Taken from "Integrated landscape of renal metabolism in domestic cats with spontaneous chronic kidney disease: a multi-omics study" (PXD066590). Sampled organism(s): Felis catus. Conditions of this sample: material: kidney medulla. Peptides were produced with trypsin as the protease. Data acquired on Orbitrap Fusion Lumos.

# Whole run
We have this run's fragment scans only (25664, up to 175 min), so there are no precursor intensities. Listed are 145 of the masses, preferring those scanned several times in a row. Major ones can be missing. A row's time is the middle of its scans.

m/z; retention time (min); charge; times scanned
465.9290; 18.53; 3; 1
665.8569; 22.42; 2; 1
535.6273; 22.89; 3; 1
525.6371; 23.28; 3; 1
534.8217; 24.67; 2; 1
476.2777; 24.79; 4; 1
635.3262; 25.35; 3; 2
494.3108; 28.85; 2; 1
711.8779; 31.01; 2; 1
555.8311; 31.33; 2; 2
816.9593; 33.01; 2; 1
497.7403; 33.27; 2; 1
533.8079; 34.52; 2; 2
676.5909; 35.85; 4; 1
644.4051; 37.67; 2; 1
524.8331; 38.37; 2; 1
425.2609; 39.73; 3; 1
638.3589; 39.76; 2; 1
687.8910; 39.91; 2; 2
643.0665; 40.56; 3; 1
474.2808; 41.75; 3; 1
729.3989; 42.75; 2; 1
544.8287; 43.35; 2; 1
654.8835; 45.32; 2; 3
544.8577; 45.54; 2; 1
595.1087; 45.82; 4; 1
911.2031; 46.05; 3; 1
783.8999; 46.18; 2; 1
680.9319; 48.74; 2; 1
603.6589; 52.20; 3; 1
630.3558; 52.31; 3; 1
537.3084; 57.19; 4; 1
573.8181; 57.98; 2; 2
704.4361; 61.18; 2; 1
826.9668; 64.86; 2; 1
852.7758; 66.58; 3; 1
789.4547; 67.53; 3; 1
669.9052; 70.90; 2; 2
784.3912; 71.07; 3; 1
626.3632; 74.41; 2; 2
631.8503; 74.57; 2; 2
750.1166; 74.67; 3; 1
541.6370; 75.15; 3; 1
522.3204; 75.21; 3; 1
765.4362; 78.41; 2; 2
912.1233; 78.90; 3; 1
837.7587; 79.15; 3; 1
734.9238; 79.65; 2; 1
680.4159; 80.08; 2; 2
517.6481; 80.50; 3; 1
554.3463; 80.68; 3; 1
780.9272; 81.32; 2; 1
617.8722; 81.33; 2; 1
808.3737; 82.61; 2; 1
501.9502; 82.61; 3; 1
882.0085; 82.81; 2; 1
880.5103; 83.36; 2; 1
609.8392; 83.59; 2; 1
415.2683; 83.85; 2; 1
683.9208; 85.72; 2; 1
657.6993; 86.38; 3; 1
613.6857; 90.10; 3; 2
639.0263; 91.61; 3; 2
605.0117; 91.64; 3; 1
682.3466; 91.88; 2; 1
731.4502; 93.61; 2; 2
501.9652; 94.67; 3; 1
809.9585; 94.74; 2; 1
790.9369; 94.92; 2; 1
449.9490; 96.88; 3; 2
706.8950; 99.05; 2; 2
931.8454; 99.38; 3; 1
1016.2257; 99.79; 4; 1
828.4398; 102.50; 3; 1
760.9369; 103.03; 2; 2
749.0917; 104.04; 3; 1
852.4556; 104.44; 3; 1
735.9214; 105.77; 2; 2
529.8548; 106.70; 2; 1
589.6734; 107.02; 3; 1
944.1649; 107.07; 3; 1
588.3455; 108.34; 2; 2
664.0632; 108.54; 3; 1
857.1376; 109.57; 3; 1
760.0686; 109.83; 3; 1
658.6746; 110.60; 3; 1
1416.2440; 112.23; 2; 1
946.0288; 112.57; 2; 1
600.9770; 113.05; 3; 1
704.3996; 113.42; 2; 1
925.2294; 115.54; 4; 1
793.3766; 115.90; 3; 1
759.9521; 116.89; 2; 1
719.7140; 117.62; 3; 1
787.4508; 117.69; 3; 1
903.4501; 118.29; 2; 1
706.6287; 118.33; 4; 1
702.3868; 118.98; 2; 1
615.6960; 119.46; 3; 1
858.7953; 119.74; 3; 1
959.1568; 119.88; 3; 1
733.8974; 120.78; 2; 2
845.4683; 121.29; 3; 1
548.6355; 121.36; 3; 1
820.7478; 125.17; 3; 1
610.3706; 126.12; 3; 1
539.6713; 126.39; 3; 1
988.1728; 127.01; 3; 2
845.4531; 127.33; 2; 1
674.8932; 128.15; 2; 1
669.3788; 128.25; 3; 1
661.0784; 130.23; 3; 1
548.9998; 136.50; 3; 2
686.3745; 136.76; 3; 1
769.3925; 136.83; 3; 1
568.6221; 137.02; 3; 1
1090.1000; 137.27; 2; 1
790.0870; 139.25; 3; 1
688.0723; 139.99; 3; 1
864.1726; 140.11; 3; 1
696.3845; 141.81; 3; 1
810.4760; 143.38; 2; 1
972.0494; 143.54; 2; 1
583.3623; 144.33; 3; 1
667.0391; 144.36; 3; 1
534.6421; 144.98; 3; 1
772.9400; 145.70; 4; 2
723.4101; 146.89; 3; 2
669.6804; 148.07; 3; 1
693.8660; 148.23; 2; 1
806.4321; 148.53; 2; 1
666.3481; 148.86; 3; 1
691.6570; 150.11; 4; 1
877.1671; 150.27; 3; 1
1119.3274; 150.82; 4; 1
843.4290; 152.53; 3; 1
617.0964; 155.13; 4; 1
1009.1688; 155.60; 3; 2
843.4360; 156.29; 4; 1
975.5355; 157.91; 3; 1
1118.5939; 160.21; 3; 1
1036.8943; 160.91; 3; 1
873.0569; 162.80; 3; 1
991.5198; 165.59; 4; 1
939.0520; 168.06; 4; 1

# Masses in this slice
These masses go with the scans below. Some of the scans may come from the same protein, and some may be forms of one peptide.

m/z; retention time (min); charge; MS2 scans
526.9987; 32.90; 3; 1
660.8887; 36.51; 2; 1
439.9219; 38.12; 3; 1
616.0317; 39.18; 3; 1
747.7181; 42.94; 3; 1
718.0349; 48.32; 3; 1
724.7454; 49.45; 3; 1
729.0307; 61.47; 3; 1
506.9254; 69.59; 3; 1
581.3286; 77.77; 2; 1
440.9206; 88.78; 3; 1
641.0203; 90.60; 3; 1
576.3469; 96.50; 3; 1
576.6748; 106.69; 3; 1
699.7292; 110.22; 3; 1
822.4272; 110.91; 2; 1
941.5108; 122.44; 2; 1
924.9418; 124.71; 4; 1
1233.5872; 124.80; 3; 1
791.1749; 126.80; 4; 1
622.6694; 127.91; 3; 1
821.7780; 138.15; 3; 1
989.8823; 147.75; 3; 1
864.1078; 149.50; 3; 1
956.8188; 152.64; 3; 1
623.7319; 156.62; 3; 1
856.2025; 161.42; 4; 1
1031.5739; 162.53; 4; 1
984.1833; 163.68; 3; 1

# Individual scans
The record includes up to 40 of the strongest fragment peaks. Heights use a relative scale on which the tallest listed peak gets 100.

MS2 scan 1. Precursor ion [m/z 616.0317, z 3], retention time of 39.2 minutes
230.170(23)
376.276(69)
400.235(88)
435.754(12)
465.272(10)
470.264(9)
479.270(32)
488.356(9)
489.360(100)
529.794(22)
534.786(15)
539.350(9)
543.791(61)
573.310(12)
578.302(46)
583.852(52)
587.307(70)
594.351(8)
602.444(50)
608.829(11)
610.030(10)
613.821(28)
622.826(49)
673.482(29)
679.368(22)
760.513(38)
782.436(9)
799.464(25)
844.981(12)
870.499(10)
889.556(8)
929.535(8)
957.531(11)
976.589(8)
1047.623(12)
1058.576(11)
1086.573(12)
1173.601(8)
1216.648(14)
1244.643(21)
Interpreted peaks: y1 +K(+229.16) 376.276, y2 +L 489.360, y3 +L 602.444, y4 +A 673.482, y5 +S 760.513, y6 +E 889.556, y7 +S 976.589, y8 +A 1047.623, b6 799.464, b6++ 400.235, b7 +A 870.499, b7++ 435.754, b8 +S 957.531, b8++ 479.270, b9 +E 1086.573, b9++ 543.791, b10 +S 1173.601, b10++ 587.307, b11 +A 1244.643, b11++ 622.826, b12++ +L 679.368, b3-NH3 539.350, b6-NH3 782.436, b8-H2O++ 470.264, b9-H2O++ 534.786, b10-H2O++ 578.302, b11-H2O++ 613.821, a8 929.535, a9 1058.576, a11 1216.648, prec-H2O+++ 610.030, cleaved tag 230.170
Best match: (+229.16)-RAVAGDASESALLK(+229.16), 99%
Protein: Sodium/potassium-transporting ATPase subunit alpha (ATP1A1, A0ABI8A2Q4)

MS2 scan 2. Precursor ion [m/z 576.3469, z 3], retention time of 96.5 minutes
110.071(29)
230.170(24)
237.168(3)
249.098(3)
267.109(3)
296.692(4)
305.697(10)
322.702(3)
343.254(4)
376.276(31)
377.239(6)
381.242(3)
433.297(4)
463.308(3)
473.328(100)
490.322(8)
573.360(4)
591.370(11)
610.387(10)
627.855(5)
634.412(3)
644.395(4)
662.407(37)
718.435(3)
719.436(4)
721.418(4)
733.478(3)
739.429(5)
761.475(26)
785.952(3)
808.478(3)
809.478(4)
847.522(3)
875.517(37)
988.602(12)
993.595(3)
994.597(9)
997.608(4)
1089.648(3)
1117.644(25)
Interpreted peaks: y1 +K(+229.16) 376.276, y2 +P 473.328, y2++ 237.168, y3 +H 610.387, y3++ 305.697, y4 +E 739.429, b1 +(+229.16)-F 377.239, b2 +L 490.322, b3 +T 591.370, b4 +A 662.407, b5 +V 761.475, b6 +N 875.517, b7 +L 988.602, b8 +E 1117.644, b9++ +H 627.855, y4-H2O 721.418, b3-H2O 573.360, b4-H2O 644.395, a4 634.412, a5 733.478, a6 847.522, a8 1089.648, int EH-H2O 249.098, int EH 267.109, imm. H 110.071, cleaved tag 230.170
Best match: (+229.16)-FLTAVNLEHPK(+229.16), 99%
Protein: DSBA-like thioredoxin domain-containing protein (GSTK1, A0ABI7Y9V5)

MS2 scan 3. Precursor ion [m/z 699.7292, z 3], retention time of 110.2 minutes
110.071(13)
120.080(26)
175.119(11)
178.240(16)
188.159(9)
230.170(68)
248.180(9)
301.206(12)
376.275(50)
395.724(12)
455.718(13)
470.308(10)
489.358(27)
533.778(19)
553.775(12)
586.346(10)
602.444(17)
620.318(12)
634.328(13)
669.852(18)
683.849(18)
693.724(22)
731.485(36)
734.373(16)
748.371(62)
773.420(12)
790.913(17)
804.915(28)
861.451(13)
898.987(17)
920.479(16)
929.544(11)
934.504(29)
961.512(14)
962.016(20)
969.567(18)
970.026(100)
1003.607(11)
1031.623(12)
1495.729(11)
Interpreted peaks: y1 +K(+229.16) 376.275, y2 +L 489.358, y3 +L 602.444, y4 +E 731.485, y8 1031.623, y14++ 898.987, b1 +(+229.16)-A 301.206, b5++ 395.724, b7++ +FE 533.778, b11++ 683.849, b12 +E 1495.729, b12++ 748.371, b13++ +L 804.915, b14++ +L 861.451, b5-NH3 773.420, b6-NH3 920.479, b8-NH3++ 553.775, prec-H2O+++ 693.724, imm. F 120.080, cleaved tag 230.170
Best match: (+229.16)-AFGERFEGGSVELLK(+229.16), 99%
Protein: enoyl-CoA hydratase (HADHA, A0ABI7XMS2)

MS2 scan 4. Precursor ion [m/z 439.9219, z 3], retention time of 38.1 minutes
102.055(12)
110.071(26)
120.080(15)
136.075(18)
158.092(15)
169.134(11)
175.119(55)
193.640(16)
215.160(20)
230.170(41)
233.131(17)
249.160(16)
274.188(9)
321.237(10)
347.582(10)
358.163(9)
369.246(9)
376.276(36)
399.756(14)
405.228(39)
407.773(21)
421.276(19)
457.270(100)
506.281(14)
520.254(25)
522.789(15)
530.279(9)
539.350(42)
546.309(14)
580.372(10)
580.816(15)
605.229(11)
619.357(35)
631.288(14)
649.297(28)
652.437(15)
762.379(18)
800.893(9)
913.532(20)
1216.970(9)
Interpreted peaks: y1 +R 175.119, y2 +V 274.188, y3 +M 405.228, y4 +D 520.254, y5 +E 649.297, y6 +L 762.379, b1++ +(+229.16)-R 193.640, b5++ 399.756, b6 +D 913.532, b6++ 457.270, b7++ +M 522.789, y1-NH3 158.092, y5-H2O 631.288, b3-NH3 539.350, b4-NH3 652.437, int LED 358.163, imm. E 102.055, cleaved tag 230.170
Best match: (+229.16)-RAVLEDMVR, 99%
Protein: Long-chain-fatty-acid--CoA ligase (ACSL1, A0ABI7X0L3)

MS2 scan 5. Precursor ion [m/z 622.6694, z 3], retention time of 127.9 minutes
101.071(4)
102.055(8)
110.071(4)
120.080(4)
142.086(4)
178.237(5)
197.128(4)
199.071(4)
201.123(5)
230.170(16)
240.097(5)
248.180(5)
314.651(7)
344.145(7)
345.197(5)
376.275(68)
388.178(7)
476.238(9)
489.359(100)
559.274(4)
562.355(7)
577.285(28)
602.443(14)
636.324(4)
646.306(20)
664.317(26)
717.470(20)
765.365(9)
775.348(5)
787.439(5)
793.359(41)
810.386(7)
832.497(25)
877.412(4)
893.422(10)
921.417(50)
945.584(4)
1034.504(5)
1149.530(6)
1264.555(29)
Interpreted peaks: y1 +K(+229.16) 376.275, y2 +L 489.359, y3 +I 602.443, y4 +D 717.470, y5 +D 832.497, y6 +L 945.584, b1 +(+229.16)-D 345.197, b2 +M 476.238, b3 +T 577.285, b4 +S 664.317, b5 +E 793.359, b6 +Q 921.417, b7 +L 1034.504, b8 +D 1149.530, b9 +D 1264.555, b3-H2O 559.274, b4-H2O 646.306, b5-H2O 775.348, a4 636.324, a5 765.365, a6 893.422, int LDD 344.145, imm. Q 101.071, imm. E 102.055, cleaved tag 230.170
Best match: (+229.16)-DMTSEQLDDILK(+229.16), 99%
Protein: Sodium/potassium-transporting ATPase subunit alpha (ATP1A1, A0ABI8A2Q4)

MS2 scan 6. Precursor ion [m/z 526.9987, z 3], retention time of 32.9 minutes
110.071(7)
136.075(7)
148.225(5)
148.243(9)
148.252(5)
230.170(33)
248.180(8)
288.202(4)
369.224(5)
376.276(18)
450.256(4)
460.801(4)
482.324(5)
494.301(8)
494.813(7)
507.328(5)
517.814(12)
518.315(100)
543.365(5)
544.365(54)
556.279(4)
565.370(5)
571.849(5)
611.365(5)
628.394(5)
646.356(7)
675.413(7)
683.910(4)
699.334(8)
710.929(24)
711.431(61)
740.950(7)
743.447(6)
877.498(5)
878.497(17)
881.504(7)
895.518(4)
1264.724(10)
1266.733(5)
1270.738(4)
Interpreted peaks: y1 +K(+229.16) 376.276, y3 +PA 544.365, y6++ +LK(+229.16)D 565.370, b2 +(+229.16)-GY 450.256, b4++ +LK(+229.16) 460.801, b5++ +D 518.315, imm. Y 136.075, cleaved tag 230.170
Best match: (+229.16)-GYLK(+229.16)DPAK(+229.16), 98%
Protein: Long-chain-fatty-acid--CoA ligase (ACSL1, A0ABI7X0L3)

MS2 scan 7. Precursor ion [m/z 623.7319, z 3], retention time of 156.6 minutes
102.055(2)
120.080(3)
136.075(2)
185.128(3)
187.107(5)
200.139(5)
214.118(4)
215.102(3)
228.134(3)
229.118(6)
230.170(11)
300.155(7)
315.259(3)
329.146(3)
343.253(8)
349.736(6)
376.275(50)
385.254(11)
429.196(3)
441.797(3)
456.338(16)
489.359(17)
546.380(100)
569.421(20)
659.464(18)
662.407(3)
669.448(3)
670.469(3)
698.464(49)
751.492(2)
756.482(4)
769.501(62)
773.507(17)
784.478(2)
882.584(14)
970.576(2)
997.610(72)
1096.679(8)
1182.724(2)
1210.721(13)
Interpreted peaks: y1 +K(+229.16) 376.275, y2 +I 489.359, y3 +G 546.380, y4 +I 659.464, y5 +N 773.507, b1 +(+229.16)-L 343.253, b2 +L 456.338, b3 +I 569.421, b4 +E 698.464, b5 +A 769.501, b6 +L 882.584, b7 +D 997.610, b8 +V 1096.679, b9 +N 1210.721, y5-NH3 756.482, y7-NH3 970.576, b5-H2O 751.492, a1 315.259, a4 670.469, a9 1182.724, int AL 185.128, int DV-CO 187.107, int NI-CO 200.139, int VN 214.118, int DV 215.102, int NI 228.134, int LD 229.118, int ALD 300.155, int DVN 329.146, int EALD 429.196, imm. E 102.055, cleaved tag 230.170
Best match: (+229.16)-LLIEALDVNIGIK(+229.16), 99%
Protein: gamma-butyrobetaine dioxygenase (BBOX1, A0ABI7XT10)

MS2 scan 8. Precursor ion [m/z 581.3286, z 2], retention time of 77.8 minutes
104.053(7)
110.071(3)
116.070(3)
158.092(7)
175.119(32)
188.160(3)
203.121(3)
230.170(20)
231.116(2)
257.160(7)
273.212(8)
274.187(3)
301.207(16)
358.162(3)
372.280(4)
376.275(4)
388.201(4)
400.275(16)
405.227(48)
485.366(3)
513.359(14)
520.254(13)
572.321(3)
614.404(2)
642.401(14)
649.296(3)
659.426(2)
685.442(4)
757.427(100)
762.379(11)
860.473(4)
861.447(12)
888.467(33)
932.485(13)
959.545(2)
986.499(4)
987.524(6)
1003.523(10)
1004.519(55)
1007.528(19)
Compared with scan 4, this peptide measures about 156.10 Da lighter. Shared peaks include scan 4's y1, y2, y3, y4, y5 and y6. Moved by the same mass: scan 4's b6 to 757.427 (b5 here).
Interpreted peaks: y1 +R 175.119, y2 +V 274.187, y3 +M 405.227, y4 +D 520.254, y5 +E 649.296, y6 +L 762.379, y7 +V 861.447, b1 +(+229.16)-A 301.207, b2 +V 400.275, b3 +L 513.359, b4 +E 642.401, b5 +D 757.427, b6 +M 888.467, y1-NH3 158.092, y2-NH3 257.160, y3-NH3 388.201, a1 273.212, a2 372.280, a3 485.366, a4 614.404, a6 860.473, prec-H2O++ 572.321, int MV-CO 203.121, int MV 231.116, int LED 358.162, imm. M 104.053, cleaved tag 230.170
Best match: (+229.16)-AVLEDMVR, 99%
Protein: Long-chain-fatty-acid--CoA ligase (ACSL1, A0ABI7X0L3)

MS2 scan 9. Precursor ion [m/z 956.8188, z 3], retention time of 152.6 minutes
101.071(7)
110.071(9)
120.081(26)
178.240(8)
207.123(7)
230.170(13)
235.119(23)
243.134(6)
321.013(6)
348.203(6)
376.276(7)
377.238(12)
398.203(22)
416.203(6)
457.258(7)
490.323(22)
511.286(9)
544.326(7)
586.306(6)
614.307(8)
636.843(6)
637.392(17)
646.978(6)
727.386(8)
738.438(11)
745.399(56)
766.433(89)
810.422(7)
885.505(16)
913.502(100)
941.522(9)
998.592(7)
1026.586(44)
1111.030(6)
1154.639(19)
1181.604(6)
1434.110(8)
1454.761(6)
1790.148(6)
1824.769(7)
Interpreted peaks: y3 +HEL 398.203, y4 +L 511.286, y6 +PH 745.399, y8 +PV 941.522, b1 +(+229.16)-F 377.238, b2 +I 490.323, b3 +F 637.392, b4 +E 766.433, b5 +F 913.502, b6 +I 1026.586, b7 +Q 1154.639, b10 +NAD 1454.761, y2-H2O 243.134, y6-H2O 727.386, y10-NH3 1181.604, a4 738.438, a5 885.505, a6 998.592, int PH-CO 207.123, int PH 235.119, int PHL 348.203, int PVPHL 544.326, int PHLHE 614.307, imm. Q 101.071, imm. H 110.071, imm. F 120.081, cleaved tag 230.170
Best match: (+229.16)-FIFEFIQNADTDQEPVPHLHEL, 99%
Protein: Peptidase M20 dimerisation domain-containing protein (PM20D1, A0ABI7XTH0)

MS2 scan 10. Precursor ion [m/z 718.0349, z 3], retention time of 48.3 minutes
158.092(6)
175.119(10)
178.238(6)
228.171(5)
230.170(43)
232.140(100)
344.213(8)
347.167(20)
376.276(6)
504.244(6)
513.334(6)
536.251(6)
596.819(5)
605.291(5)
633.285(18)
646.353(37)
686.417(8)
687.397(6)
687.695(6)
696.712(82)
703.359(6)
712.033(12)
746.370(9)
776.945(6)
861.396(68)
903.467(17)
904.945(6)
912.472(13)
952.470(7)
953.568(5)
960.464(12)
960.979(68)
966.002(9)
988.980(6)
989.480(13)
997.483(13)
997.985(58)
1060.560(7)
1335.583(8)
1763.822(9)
Interpreted peaks: y1 +R 175.119, y2 +G 232.140, y3 +N(+0.98) 347.167, y8++ 596.819, y9++ +V 646.353, y13++ 904.945, b1 +(+229.16)-N 344.213, b2 +C(+57.02) 504.244, b3 +E 633.285, b4 +L 746.370, b5 +D 861.396, b6 +V 960.464, b9 +TC(+57.02)N 1335.583, b11++ +IK(+229.16) 903.467, b12++ +N(+0.98) 960.979, y1-NH3 158.092, y4-H2O 686.417, y4-NH3 687.397, b12-NH3++ 952.470, a3 605.291, prec-H2O+++ 712.033, cleaved tag 230.170
Best match: (+229.16)-NC(+57.02)ELDVTC(+57.02)NIK(+229.16)N(+0.98)GR, 99%
Protein: Coagulation factor IX (F9, Q6SA95)

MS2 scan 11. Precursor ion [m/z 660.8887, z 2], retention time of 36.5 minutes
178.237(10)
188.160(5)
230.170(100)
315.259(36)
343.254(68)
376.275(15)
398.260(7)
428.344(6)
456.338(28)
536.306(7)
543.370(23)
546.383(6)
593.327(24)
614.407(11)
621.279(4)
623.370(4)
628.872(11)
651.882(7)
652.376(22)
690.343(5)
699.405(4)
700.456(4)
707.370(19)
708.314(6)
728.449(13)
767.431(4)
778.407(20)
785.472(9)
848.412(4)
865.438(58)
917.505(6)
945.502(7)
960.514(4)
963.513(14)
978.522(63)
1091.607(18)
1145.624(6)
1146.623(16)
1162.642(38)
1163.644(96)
Interpreted peaks: y1 +K(+229.16) 376.275, y2 +C(+57.02) 536.306, y3 +G 593.327, y4 +N 707.370, y5 +A 778.407, y6 +S 865.438, y7 +I 978.522, b1 +(+229.16)-I 343.254, b2 +I 456.338, b3 +S 543.370, b4 +A 614.407, b5 +N 728.449, b6 +G 785.472, b7 +C(+57.02) 945.502, y4-NH3 690.343, y6-NH3 848.412, y7-H2O 960.514, a1 315.259, a2 428.344, a5 700.456, a7 917.505, prec-H2O++ 651.882, prec-NH3++ 652.376, cleaved tag 230.170
Best match: (+229.16)-IISANGC(+57.02)K(+229.16), 99%
Protein: Sodium/potassium-transporting ATPase subunit alpha (ATP1A1, A0ABI8A2Q4)

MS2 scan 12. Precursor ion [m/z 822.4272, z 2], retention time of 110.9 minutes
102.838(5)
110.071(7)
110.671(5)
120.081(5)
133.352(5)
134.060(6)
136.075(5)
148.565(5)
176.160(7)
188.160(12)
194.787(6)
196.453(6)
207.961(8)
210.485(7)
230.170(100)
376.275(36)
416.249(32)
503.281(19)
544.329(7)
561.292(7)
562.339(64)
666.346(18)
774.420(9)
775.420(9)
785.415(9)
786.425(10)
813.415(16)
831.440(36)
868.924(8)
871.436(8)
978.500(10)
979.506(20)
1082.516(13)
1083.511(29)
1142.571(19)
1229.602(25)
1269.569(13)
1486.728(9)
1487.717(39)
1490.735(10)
Interpreted peaks: y1 +K(+229.16) 376.275, y3 +GE 562.339, y5 +PD 774.420, y6 +G 831.440, y7 +F 978.500, b1 +(+229.16)-W 416.249, b2 +S 503.281, b3 +Y 666.346, b4 +F 813.415, b7 +GPD 1082.516, y3-H2O 544.329, a4 785.415, imm. F 120.081, imm. Y 136.075, cleaved tag 230.170
Best match: (+229.16)-WSYFGPDGEK(+229.16), 99%
Protein: Carbonic anhydrase (CA12, A0ABI7ZJ38)

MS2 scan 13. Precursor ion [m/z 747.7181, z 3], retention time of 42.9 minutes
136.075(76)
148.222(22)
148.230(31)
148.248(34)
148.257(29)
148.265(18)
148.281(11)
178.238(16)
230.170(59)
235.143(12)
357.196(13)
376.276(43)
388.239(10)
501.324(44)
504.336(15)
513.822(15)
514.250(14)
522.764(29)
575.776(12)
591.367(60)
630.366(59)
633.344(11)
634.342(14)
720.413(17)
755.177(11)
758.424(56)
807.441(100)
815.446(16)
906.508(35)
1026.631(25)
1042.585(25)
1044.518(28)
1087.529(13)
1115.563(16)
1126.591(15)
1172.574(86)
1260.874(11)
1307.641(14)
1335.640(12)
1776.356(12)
Interpreted peaks: y1 +K(+229.16) 376.276, y2 +Q 504.336, y3 +S 591.367, y4 +E 720.413, y5 +S 807.441, y6 +V 906.508, y8 +GY 1126.591, b2 +(+229.16)-TG 388.239, b3 +I 501.324, b4 +E 630.366, b5 +Q 758.424, b6 +G 815.446, b8 +ND 1044.518, b9 +A 1115.563, b10 +G 1172.574, b11 +Y 1335.640, a11 1307.641, imm. Y 136.075, cleaved tag 230.170
Best match: (+229.16)-TGIEQGNDAGYVSESQK(+229.16), 99%
Protein: enoyl-CoA hydratase (HADHA, A0ABI7XMS2)

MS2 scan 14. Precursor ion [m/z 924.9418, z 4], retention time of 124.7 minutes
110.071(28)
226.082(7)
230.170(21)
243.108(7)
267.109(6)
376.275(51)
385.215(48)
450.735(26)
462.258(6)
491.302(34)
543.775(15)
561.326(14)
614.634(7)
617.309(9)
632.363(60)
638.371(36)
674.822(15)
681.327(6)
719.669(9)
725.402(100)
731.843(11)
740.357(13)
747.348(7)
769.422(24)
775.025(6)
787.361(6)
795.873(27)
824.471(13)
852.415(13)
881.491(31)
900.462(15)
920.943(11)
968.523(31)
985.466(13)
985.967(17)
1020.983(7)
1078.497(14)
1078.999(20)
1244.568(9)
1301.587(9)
Interpreted peaks: y1 +K(+229.16) 376.275, y2 +D 491.302, y3 +F 638.371, y4 +S 725.402, y5 +V 824.471, y6 +G 881.491, y7 +S 968.523, b2 +(+229.16)-MT 462.258, b3 +V 561.326, b4 +A 632.363, b5 +H 769.422, b5++ 385.215, b6 +M 900.462, b6++ 450.735, b7++ +W 543.775, b8++ +F 617.309, b9++ +D 674.822, b10++ +N 731.843, b11++ +Q 795.873, b12++ +I 852.415, b13++ +H 920.943, b14++ +E 985.466, b15++ +A 1020.983, b16++ +D 1078.497, b11-NH3++ 787.361, int NQ 243.108, int HE 267.109, imm. H 110.071, cleaved tag 230.170, b14++ isotope 985.967, b16++ isotope 1078.999
Best match: (+229.16)-MTVAHMWFDNQIHEADTTENQSGVSFDK(+229.16), 99%
Protein: Sodium/potassium-transporting ATPase subunit alpha (ATP1A1, A0ABI8A2Q4)

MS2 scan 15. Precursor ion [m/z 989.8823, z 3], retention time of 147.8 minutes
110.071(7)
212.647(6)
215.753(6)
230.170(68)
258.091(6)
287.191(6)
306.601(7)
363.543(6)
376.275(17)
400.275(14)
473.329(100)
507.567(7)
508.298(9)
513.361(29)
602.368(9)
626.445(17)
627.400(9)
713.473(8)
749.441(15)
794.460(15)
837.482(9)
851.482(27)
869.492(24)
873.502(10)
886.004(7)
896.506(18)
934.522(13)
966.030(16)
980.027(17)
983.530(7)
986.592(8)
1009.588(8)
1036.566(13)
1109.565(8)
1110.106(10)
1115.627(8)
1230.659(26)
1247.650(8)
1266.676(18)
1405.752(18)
Interpreted peaks: y1 +K(+229.16) 376.275, y2 +P 473.329, y3 +E 602.368, y4 +F 749.441, y5 +F 896.506, y6 +I 1009.588, y8 +PC(+57.02) 1266.676, y10++ +K(+229.16)N 869.492, b1 +(+229.16)-G 287.191, b2 +L 400.275, b3 +L 513.361, b4 +L 626.445, b5 +S 713.473, b6 +C(+57.02) 873.502, b7 +I 986.592, b8 +E 1115.627, b9 +D 1230.659, b10++ +K(+229.16) 794.460, b11++ +N 851.482, b13++ +PC(+57.02) 980.027, b14++ +I 1036.566, b15++ +F 1110.106, int PC(+57.02) 258.091, cleaved tag 230.170
Best match: (+229.16)-GLLLSC(+57.02)IEDK(+229.16)NPC(+57.02)IFFEPK(+229.16), 99%
Protein: 3-methyl-2-oxobutanoate dehydrogenase (2-methylpropanoyl-transferring) (BCKDHB, A0ABI7XGS7)

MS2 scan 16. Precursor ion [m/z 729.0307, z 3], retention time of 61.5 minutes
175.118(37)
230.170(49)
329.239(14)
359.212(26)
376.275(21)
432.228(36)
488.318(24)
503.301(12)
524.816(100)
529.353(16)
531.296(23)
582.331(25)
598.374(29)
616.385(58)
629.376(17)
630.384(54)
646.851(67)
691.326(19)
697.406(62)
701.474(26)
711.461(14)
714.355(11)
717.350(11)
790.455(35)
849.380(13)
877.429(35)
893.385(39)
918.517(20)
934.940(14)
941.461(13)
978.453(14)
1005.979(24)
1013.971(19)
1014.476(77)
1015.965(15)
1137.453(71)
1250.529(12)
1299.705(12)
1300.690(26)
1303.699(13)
Interpreted peaks: y1 +R 175.118, y4 +LVT 488.318, y8++ 524.816, y9++ +D 582.331, y10++ +E 646.851, y14++ 877.429, y15++ +D 934.940, b2 +(+229.16)-SD 432.228, b3 +V 531.296, b4 +C(+57.02) 691.326, b6 +SD 893.385, b8 +ED 1137.453, b9 +L 1250.529, b12++ +QYR 849.380, b15++ +LVT 1005.979, y6-NH3 790.455, y7-NH3 918.517, a3 503.301, cleaved tag 230.170
Best match: (+229.16)-SDVC(+57.02)SDEDLQYRLVTR, 99%
Protein: enoyl-CoA hydratase (HADHA, A0ABI7XMS2)

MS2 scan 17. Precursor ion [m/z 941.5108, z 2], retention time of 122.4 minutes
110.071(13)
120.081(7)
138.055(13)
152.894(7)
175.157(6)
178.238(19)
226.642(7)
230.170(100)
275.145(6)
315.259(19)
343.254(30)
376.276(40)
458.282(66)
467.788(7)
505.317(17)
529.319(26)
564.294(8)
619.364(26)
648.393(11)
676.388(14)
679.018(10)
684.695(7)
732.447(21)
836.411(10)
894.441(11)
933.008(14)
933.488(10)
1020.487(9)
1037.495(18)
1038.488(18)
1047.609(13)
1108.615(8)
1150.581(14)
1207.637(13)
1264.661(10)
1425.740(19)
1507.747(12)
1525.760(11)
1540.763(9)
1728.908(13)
Interpreted peaks: y1 +K(+229.16) 376.276, y2 +E 505.317, y3 +N 619.364, y4 +I 732.447, b1 +(+229.16)-I 343.254, b2 +D 458.282, b3 +A 529.319, b4 +F 676.388, b5 +C(+57.02) 836.411, b8 +GGS 1037.495, b9 +I 1150.581, a1 315.259, a4 648.393, imm. F 120.081, cleaved tag 230.170
Best match: (+229.16)-IDAFC(+57.02)GGSIINEK(+229.16), 99%
Protein: Coagulation factor IX (F9, Q6SA95)

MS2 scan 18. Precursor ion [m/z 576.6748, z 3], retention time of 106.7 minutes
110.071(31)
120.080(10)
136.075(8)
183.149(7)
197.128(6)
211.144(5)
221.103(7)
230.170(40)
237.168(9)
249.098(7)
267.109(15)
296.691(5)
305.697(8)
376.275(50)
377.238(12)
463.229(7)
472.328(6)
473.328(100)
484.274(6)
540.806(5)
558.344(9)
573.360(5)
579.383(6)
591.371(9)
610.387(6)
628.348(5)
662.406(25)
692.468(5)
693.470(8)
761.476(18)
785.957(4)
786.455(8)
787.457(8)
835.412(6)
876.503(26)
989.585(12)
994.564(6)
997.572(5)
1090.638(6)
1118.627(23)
Relative to scan 2, this peptide measures about 0.98 Da heavier. Recurring here: that scan's b3, b4, b5, y1, y2, y2++, y3 and y3++. Shifted by that mass, divided by the ion's charge: scan 2's b6 to 876.503, b7 to 989.585, b8 to 1118.627, b9++ to 628.348.
Interpreted peaks: y1 +K(+229.16) 376.275, y2 +P 473.328, y2++ 237.168, y3 +H 610.387, y3++ 305.697, y6++ +N(+0.98)LE 484.274, b1 +(+229.16)-F 377.238, b3 +LT 591.371, b4 +A 662.406, b5 +V 761.476, b6 +N(+0.98) 876.503, b7 +L 989.585, b8 +E 1118.627, b9++ +H 628.348, b3-H2O 573.360, a8 1090.638, int EH-H2O 249.098, int EH 267.109, imm. H 110.071, imm. F 120.080, cleaved tag 230.170
Best match: (+229.16)-FLTAVN(+0.98)LEHPK(+229.16), 99%
Protein: DSBA-like thioredoxin domain-containing protein (GSTK1, A0ABI7Y9V5)

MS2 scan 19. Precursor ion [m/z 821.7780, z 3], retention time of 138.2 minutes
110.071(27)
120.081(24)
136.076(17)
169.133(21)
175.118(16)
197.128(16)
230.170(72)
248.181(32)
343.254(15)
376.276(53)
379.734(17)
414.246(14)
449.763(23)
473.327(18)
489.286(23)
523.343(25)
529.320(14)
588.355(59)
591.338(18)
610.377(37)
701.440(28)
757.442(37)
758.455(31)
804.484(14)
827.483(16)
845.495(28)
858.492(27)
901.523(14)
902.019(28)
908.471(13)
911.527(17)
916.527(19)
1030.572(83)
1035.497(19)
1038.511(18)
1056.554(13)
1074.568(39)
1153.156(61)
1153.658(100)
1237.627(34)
Interpreted peaks: y1 +K(+229.16) 376.276, y2 +F 523.343, y3 +S 610.377, y4 +F 757.442, y5 +T 858.492, y7 +SE 1074.568, y8 +Y 1237.627, b3 +(+229.16)-TSA 489.286, b4 +V 588.355, b5 +L 701.440, b6 +G 758.455, b7 +S 845.495, b8 +A 916.527, b9 +N 1030.572, y7-H2O 1056.554, b7-H2O 827.483, int PV-CO 169.133, int PV 197.128, imm. F 120.081, imm. Y 136.076, cleaved tag 230.170
Best match: (+229.16)-TSAVLGSANPVYSETFSFK(+229.16), 99%
Protein: C2 domain-containing protein (LOC101090552, A0ABI7WNX7)

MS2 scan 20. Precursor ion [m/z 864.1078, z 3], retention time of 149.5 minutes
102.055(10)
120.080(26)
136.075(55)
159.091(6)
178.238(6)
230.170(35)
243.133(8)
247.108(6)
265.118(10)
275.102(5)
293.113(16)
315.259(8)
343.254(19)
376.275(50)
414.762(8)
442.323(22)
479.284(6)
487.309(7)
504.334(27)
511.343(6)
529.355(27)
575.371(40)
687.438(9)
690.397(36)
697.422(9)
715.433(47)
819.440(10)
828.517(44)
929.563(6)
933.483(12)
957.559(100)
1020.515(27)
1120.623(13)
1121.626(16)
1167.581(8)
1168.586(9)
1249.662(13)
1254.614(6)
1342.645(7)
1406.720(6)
Interpreted peaks: y1 +K(+229.16) 376.275, y2 +Q 504.334, y3 +A 575.371, y4 +D 690.397, y5 +E 819.440, y6 +N 933.483, y7 +S 1020.515, y8 +F 1167.581, y9 +S 1254.614, b1 +(+229.16)-I 343.254, b2 +V 442.323, b3 +S 529.355, b4 +W 715.433, b5 +L 828.517, b6 +E 957.559, b7 +Y 1120.623, b8 +E 1249.662, y2-NH3 487.309, b3-H2O 511.343, b4-H2O 697.422, a1 315.259, a4 687.438, a6 929.563, int LE 243.133, int EY-CO 265.118, int EY-H2O 275.102, int EY 293.113, imm. E 102.055, imm. F 120.080, imm. Y 136.075, imm. W 159.091, cleaved tag 230.170, b7 isotope 1121.626, y8 isotope 1168.586
Best match: (+229.16)-IVSWLEYESSFSNEDAQK(+229.16), 99%
Protein: peptidylprolyl isomerase (FKBP4, A0ABI7Z705)

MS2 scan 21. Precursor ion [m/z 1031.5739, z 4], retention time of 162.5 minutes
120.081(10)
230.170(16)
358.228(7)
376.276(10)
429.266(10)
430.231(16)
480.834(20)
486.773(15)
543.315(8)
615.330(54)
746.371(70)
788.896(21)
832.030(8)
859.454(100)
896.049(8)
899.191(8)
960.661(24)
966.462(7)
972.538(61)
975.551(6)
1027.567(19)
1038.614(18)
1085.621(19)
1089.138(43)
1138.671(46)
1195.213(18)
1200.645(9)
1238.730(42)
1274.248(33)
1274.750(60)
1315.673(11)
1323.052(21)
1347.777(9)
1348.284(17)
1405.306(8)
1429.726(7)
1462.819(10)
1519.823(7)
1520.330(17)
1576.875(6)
Interpreted peaks: y1 +K(+229.16) 376.276, y4 +NLK(+229.16) 960.661, y4++ 480.834, y11++ 896.049, y14++ +GVE 1038.614, y15++ +T 1089.138, y16++ +V 1138.671, y17++ +I 1195.213, y18++ +S 1238.730, y19++ +A 1274.248, y20++ +F 1347.777, y23++ +DDN 1519.823, b1 +(+229.16)-Q 358.228, b2 +A 429.266, b4 +AD 615.330, b5 +M 746.371, b6 +I 859.454, b7 +L 972.538, b8 +L 1085.621, b9 +D 1200.645, b10 +D 1315.673, b11 +N 1429.726, imm. F 120.081, cleaved tag 230.170, y19++ isotope 1274.750, y20++ isotope 1348.284, y23++ isotope 1520.330
Best match: (+229.16)-QAADMILLDDNFASIVTGVEEGRLIFDNLK(+229.16)K(+229.16), 99%
Protein: Sodium/potassium-transporting ATPase subunit alpha (ATP1A1, A0ABI8A2Q4)

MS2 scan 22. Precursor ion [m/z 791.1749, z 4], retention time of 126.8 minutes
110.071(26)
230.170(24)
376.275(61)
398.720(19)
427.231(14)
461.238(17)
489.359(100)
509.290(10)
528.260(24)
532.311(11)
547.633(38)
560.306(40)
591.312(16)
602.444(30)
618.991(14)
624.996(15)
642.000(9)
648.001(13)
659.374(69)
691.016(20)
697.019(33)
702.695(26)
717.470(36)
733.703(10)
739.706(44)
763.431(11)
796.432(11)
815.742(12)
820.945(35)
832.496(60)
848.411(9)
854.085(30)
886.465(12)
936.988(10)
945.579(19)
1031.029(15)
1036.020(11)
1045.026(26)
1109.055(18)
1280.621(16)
Relative to scan 5, the neutral mass is about 1295.68 Da heavier. Recurring here: scan 5's y1, y2, y3, y4, y5 and y6.
Interpreted peaks: y1 +K(+229.16) 376.275, y2 +L 489.359, y3 +I 602.444, y4 +D 717.470, y5 +D 832.496, y6 +L 945.579, b2 +(+229.16)-AC(+57.02) 461.238, b3 +V 560.306, b4 +V 659.374, b5 +H 796.432, b5++ 398.720, b6++ +G 427.231, b8++ +SD 528.260, b10++ +LK(+229.16) 763.431, b10+++ 509.290, b11++ +D 820.945, b11+++ 547.633, b12++ +M 886.465, b12+++ 591.312, b13++ +T 936.988, b13+++ 624.996, b15++ +SE 1045.026, b15+++ 697.019, b16++ +Q 1109.055, b16+++ 739.706, b18+++ +LD 815.742, b19++ +D 1280.621, b19+++ 854.085, b15-H2O++ 1036.020, a3 532.311, imm. H 110.071, cleaved tag 230.170
Best match: (+229.16)-AC(+57.02)VVHGSDLK(+229.16)DMTSEQLDDILK(+229.16), 99%
Protein: Sodium/potassium-transporting ATPase subunit alpha (ATP1A1, A0ABI8A2Q4)

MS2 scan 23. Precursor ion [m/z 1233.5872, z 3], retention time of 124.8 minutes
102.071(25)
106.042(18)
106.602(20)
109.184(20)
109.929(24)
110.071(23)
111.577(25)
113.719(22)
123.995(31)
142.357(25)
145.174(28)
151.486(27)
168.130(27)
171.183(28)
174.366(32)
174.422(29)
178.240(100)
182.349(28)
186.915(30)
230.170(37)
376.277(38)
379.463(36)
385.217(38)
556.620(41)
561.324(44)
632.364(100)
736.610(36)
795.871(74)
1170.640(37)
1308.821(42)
Interpreted peaks: y1 +K(+229.16) 376.277, b3 +(+229.16)-MTV 561.324, b4 +A 632.364, b5++ +H 385.217, b11++ 795.871, imm. H 110.071, cleaved tag 230.170
Best match: (+229.16)-MTVAHMWFDNQIHEADTTENQSGVSFDK(+229.16) at M+2, 60%
Protein: Sodium/potassium-transporting ATPase subunit alpha (ATP1A1, A0ABI8A2Q4), if the peptide is right

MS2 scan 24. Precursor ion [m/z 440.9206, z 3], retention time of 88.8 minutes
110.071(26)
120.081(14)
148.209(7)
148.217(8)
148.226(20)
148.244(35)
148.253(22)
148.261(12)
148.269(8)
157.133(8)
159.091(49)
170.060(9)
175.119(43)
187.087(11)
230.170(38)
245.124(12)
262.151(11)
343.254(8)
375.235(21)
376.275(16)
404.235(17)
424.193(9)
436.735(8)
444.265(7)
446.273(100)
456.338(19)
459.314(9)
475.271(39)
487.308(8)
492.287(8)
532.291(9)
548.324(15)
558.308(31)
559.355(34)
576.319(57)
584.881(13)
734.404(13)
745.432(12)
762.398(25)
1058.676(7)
Interpreted peaks: y1 +R 175.119, y2 +S 262.151, y3 +L 375.235, y4 +A 446.273, y5 +L 559.355, y6 +W 745.432, b2 +(+229.16)-SS 404.235, b3 +A 475.271, b4 +T 576.319, b5 +W 762.398, y2-NH3 245.124, b4-H2O 558.308, a4 548.324, a5 734.404, imm. W 159.091, cleaved tag 230.170
Best match: (+229.16)-SSATWLALSR, 99%
Protein: Sodium/potassium-transporting ATPase subunit alpha (ATP1A1, A0ABI8A2Q4)

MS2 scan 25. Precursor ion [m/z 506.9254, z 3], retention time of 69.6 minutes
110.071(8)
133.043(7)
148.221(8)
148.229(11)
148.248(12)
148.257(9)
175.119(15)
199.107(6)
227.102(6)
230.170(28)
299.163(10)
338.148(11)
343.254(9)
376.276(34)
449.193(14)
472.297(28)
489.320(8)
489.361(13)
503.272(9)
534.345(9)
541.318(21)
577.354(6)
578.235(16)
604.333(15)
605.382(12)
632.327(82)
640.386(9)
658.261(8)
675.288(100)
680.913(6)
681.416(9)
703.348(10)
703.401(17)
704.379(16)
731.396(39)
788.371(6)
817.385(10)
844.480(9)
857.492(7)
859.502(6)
Interpreted peaks: y1 +R 175.119, y3 +NC(+57.02) 449.193, y4 +E 578.235, y5 +P 675.288, y5++ 338.148, y6 +L 788.371, b1 +(+229.16)-I 343.254, b2 +E 472.297, b3 +C(+57.02) 632.327, b4 +V 731.396, b5 +L 844.480, y5-NH3 658.261, a3 604.333, a4 703.401, int PE-CO 199.107, int PE 227.102, imm. C(cam) 133.043, cleaved tag 230.170
Best match: (+229.16)-IEC(+57.02)VLPENC(+57.02)R, 99%
Protein: Regucalcin (RGN, A0ABI7W8U4)

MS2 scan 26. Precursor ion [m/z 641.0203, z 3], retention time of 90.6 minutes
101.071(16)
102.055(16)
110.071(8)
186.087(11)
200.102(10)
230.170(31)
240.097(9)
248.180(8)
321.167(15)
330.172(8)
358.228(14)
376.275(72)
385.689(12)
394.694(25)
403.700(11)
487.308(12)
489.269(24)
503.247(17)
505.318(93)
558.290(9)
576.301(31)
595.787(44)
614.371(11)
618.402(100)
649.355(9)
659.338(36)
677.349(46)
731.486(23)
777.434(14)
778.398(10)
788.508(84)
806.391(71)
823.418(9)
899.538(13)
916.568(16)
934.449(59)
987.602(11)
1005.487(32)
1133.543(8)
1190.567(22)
Interpreted peaks: y1 +K(+229.16) 376.275, y2 +E 505.318, y3 +L 618.402, y4 +L 731.486, y5 +G 788.508, y6 +Q 916.568, y7 +A 987.602, b2 +(+229.16)-AG 358.228, b3 +M 489.269, b4 +S 576.301, b5 +T 677.349, b6 +E 806.391, b7 +Q 934.449, b8 +A 1005.487, b9 +Q 1133.543, b10 +G 1190.567, y2-H2O 487.308, y6-NH3 899.538, b4-H2O 558.290, b5-H2O 659.338, a5 649.355, a6 778.398, int QG 186.087, int QA 200.102, imm. Q 101.071, imm. E 102.055, cleaved tag 230.170
Best match: (+229.16)-AGMSTEQAQGLLEK(+229.16), 99%
Protein: DSBA-like thioredoxin domain-containing protein (GSTK1, A0ABI7Y9V5)

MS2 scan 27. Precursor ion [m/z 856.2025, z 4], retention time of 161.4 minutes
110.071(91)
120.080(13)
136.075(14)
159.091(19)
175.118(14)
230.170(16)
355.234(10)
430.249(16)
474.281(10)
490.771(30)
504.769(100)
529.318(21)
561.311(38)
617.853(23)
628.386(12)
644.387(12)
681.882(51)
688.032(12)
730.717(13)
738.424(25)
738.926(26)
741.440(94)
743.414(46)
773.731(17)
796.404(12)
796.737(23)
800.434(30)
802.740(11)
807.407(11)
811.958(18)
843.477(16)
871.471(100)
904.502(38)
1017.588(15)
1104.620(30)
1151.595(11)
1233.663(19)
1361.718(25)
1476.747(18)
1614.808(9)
Interpreted peaks: y1 +R 175.118, y3 +WL 474.281, y5 +AV 644.387, y6 +P 741.440, y7 +Y 904.502, y8 +L 1017.588, y9 +S 1104.620, y10 +E 1233.663, y12 +GA 1361.718, y13 +D 1476.747, y14++ +H 807.407, b2 +(+229.16)-AE 430.249, b3 +V 529.318, b4 +V 628.386, b5 +D 743.414, b6 +G 800.434, b7 +A 871.471, b8++ +H 504.769, b9++ +L 561.311, b10++ +L 617.853, b11++ +Q 681.882, b12++ +L 738.424, b13++ +F 811.958, a7 843.477, int LLQ 355.234, imm. H 110.071, imm. F 120.080, imm. Y 136.075, imm. W 159.091, cleaved tag 230.170, b12++ isotope 738.926
Best match: (+229.16)-AEVVDGAHLLQLFWHDGAESLYPAVWLR, 99%
Protein: gamma-butyrobetaine dioxygenase (BBOX1, A0ABI7XT10)

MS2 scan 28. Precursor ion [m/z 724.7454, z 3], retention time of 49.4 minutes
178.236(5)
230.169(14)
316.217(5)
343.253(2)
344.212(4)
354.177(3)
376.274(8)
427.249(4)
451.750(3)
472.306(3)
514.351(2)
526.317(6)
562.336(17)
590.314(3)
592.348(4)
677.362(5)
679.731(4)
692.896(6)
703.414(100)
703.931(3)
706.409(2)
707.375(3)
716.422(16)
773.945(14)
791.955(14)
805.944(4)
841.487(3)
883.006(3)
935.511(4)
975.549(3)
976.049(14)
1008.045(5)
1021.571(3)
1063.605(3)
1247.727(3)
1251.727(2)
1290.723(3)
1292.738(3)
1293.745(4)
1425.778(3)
Interpreted peaks: y1 +K(+229.16) 376.274, y3 +GE 562.336, y12++ 791.955, y13++ +V 841.487, b1 +(+229.16)-N 344.212, b3 +M(+15.99)V 590.314, b12++ 805.944, b2-CH4SO 427.249, b3-CH4SO 526.317, b8-CH4SO 1063.605, a1 316.217, prec-CH4SO+++ 703.414, cleaved tag 230.169
Best match: (+229.16)-NM(+15.99)VPQQALVVREGEK(+229.16), 90%
Protein: a variant or close relative of Sodium/potassium-transporting ATPase subunit alpha (ATP1A1, A0ABI8A2Q4)

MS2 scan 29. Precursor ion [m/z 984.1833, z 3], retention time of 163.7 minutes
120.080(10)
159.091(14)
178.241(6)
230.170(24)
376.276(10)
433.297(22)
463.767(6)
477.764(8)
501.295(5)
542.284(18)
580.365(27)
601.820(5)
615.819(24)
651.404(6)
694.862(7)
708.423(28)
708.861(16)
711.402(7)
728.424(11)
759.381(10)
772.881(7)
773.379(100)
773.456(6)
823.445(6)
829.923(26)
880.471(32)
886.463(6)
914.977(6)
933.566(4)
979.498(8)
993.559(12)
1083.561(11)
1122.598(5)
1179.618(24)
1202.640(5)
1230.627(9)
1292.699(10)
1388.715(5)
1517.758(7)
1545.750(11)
Interpreted peaks: y1 +K(+229.16) 376.276, y2 +G 433.297, y3 +F 580.365, y4 +A 651.404, y5 +G 708.423, y6 +D 823.445, y7 +G 880.471, y8 +L 993.559, y9 +E 1122.598, y10 +G 1179.618, y11 +I 1292.699, b2 +(+229.16)-RD 501.295, b4 +LN 728.424, b6++ +PE 477.764, b7 +E 1083.561, b7++ 542.284, b8 +F 1230.627, b8++ 615.819, b9++ +W 708.861, b10 +E 1545.750, b10++ 773.379, b11++ +I 829.923, b12++ +I 886.463, b13++ +G 914.977, b14++ +E 979.498, b4-NH3 711.402, a8 1202.640, a10 1517.758, imm. F 120.080, imm. W 159.091, cleaved tag 230.170
Best match: (+229.16)-RDLNPEEFWEIIGELGDGAFGK(+229.16), 99%
Protein: non-specific serine/threonine protein kinase (SLK, A0ABI7VZE5)

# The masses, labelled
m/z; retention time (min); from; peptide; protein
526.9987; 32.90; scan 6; (+229.16)-GYLK(+229.16)DPAK(+229.16); ACSL1
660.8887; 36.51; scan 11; (+229.16)-IISANGC(+57.02)K(+229.16); ATP1A1
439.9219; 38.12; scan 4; (+229.16)-RAVLEDMVR; ACSL1
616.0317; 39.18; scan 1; (+229.16)-RAVAGDASESALLK(+229.16); ATP1A1
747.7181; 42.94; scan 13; (+229.16)-TGIEQGNDAGYVSESQK(+229.16); HADHA
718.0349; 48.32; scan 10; (+229.16)-NC(+57.02)ELDVTC(+57.02)NIK(+229.16)N(+0.98)GR; F9
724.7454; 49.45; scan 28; (+229.16)-NM(+15.99)VPQQALVVREGEK(+229.16); a variant or close relative of ATP1A1
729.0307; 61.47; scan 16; (+229.16)-SDVC(+57.02)SDEDLQYRLVTR; HADHA
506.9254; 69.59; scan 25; (+229.16)-IEC(+57.02)VLPENC(+57.02)R; RGN
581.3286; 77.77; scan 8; (+229.16)-AVLEDMVR; ACSL1
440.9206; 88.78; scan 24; (+229.16)-SSATWLALSR; ATP1A1
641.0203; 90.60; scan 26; (+229.16)-AGMSTEQAQGLLEK(+229.16); GSTK1
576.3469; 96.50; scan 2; (+229.16)-FLTAVNLEHPK(+229.16); GSTK1
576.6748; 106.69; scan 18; (+229.16)-FLTAVN(+0.98)LEHPK(+229.16); GSTK1
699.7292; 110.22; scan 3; (+229.16)-AFGERFEGGSVELLK(+229.16); HADHA
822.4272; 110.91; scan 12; (+229.16)-WSYFGPDGEK(+229.16); CA12
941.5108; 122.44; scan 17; (+229.16)-IDAFC(+57.02)GGSIINEK(+229.16); F9
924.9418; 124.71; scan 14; (+229.16)-MTVAHMWFDNQIHEADTTENQSGVSFDK(+229.16); ATP1A1
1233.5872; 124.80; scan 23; (+229.16)-MTVAHMWFDNQIHEADTTENQSGVSFDK(+229.16) at M+2 (uncertain); ATP1A1, if the peptide is right
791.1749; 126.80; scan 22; (+229.16)-AC(+57.02)VVHGSDLK(+229.16)DMTSEQLDDILK(+229.16); ATP1A1
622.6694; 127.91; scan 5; (+229.16)-DMTSEQLDDILK(+229.16); ATP1A1
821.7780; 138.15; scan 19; (+229.16)-TSAVLGSANPVYSETFSFK(+229.16); C2 domain-containing protein (A0ABI7WNX7)
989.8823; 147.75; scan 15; (+229.16)-GLLLSC(+57.02)IEDK(+229.16)NPC(+57.02)IFFEPK(+229.16); BCKDHB
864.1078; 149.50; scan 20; (+229.16)-IVSWLEYESSFSNEDAQK(+229.16); FKBP4
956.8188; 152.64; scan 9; (+229.16)-FIFEFIQNADTDQEPVPHLHEL; PM20D1
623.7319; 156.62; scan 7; (+229.16)-LLIEALDVNIGIK(+229.16); BBOX1
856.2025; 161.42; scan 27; (+229.16)-AEVVDGAHLLQLFWHDGAESLYPAVWLR; BBOX1
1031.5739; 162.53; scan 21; (+229.16)-QAADMILLDDNFASIVTGVEEGRLIFDNLK(+229.16)K(+229.16); ATP1A1
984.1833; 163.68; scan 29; (+229.16)-RDLNPEEFWEIIGELGDGAFGK(+229.16); SLK

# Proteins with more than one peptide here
- Scans 1, 5, 11, 14, 21, 22, 24 and 28: 8 peptides of Sodium/potassium-transporting ATPase subunit alpha (ATP1A1, A0ABI8A2Q4) or of its close relatives. Scan 23 may belong here too.
- Scans 2, 18 and 26: 2 peptides of DSBA-like thioredoxin domain-containing protein (GSTK1, A0ABI7Y9V5). These scans cover residues 102-112 and 145-158 of its 437 residues.
- Scans 3, 13 and 16: 3 peptides of enoyl-CoA hydratase (HADHA, A0ABI7XMS2). These scans cover residues 310-326, 606-620 and 665-680 of its 791 residues.
- Scans 4, 6 and 8: 3 peptides of Long-chain-fatty-acid--CoA ligase (ACSL1, A0ABI7X0L3). These scans cover residues 518-525 and 632-640 of its 698 residues.
- Scans 7 and 27: 2 peptides of gamma-butyrobetaine dioxygenase (BBOX1, A0ABI7XT10). These scans cover residues 8-35 and 53-65 of its 387 residues.
- Scans 10 and 17: 2 peptides of Coagulation factor IX (F9, Q6SA95). These scans cover residues 127-140 and 253-265 of its 466 residues.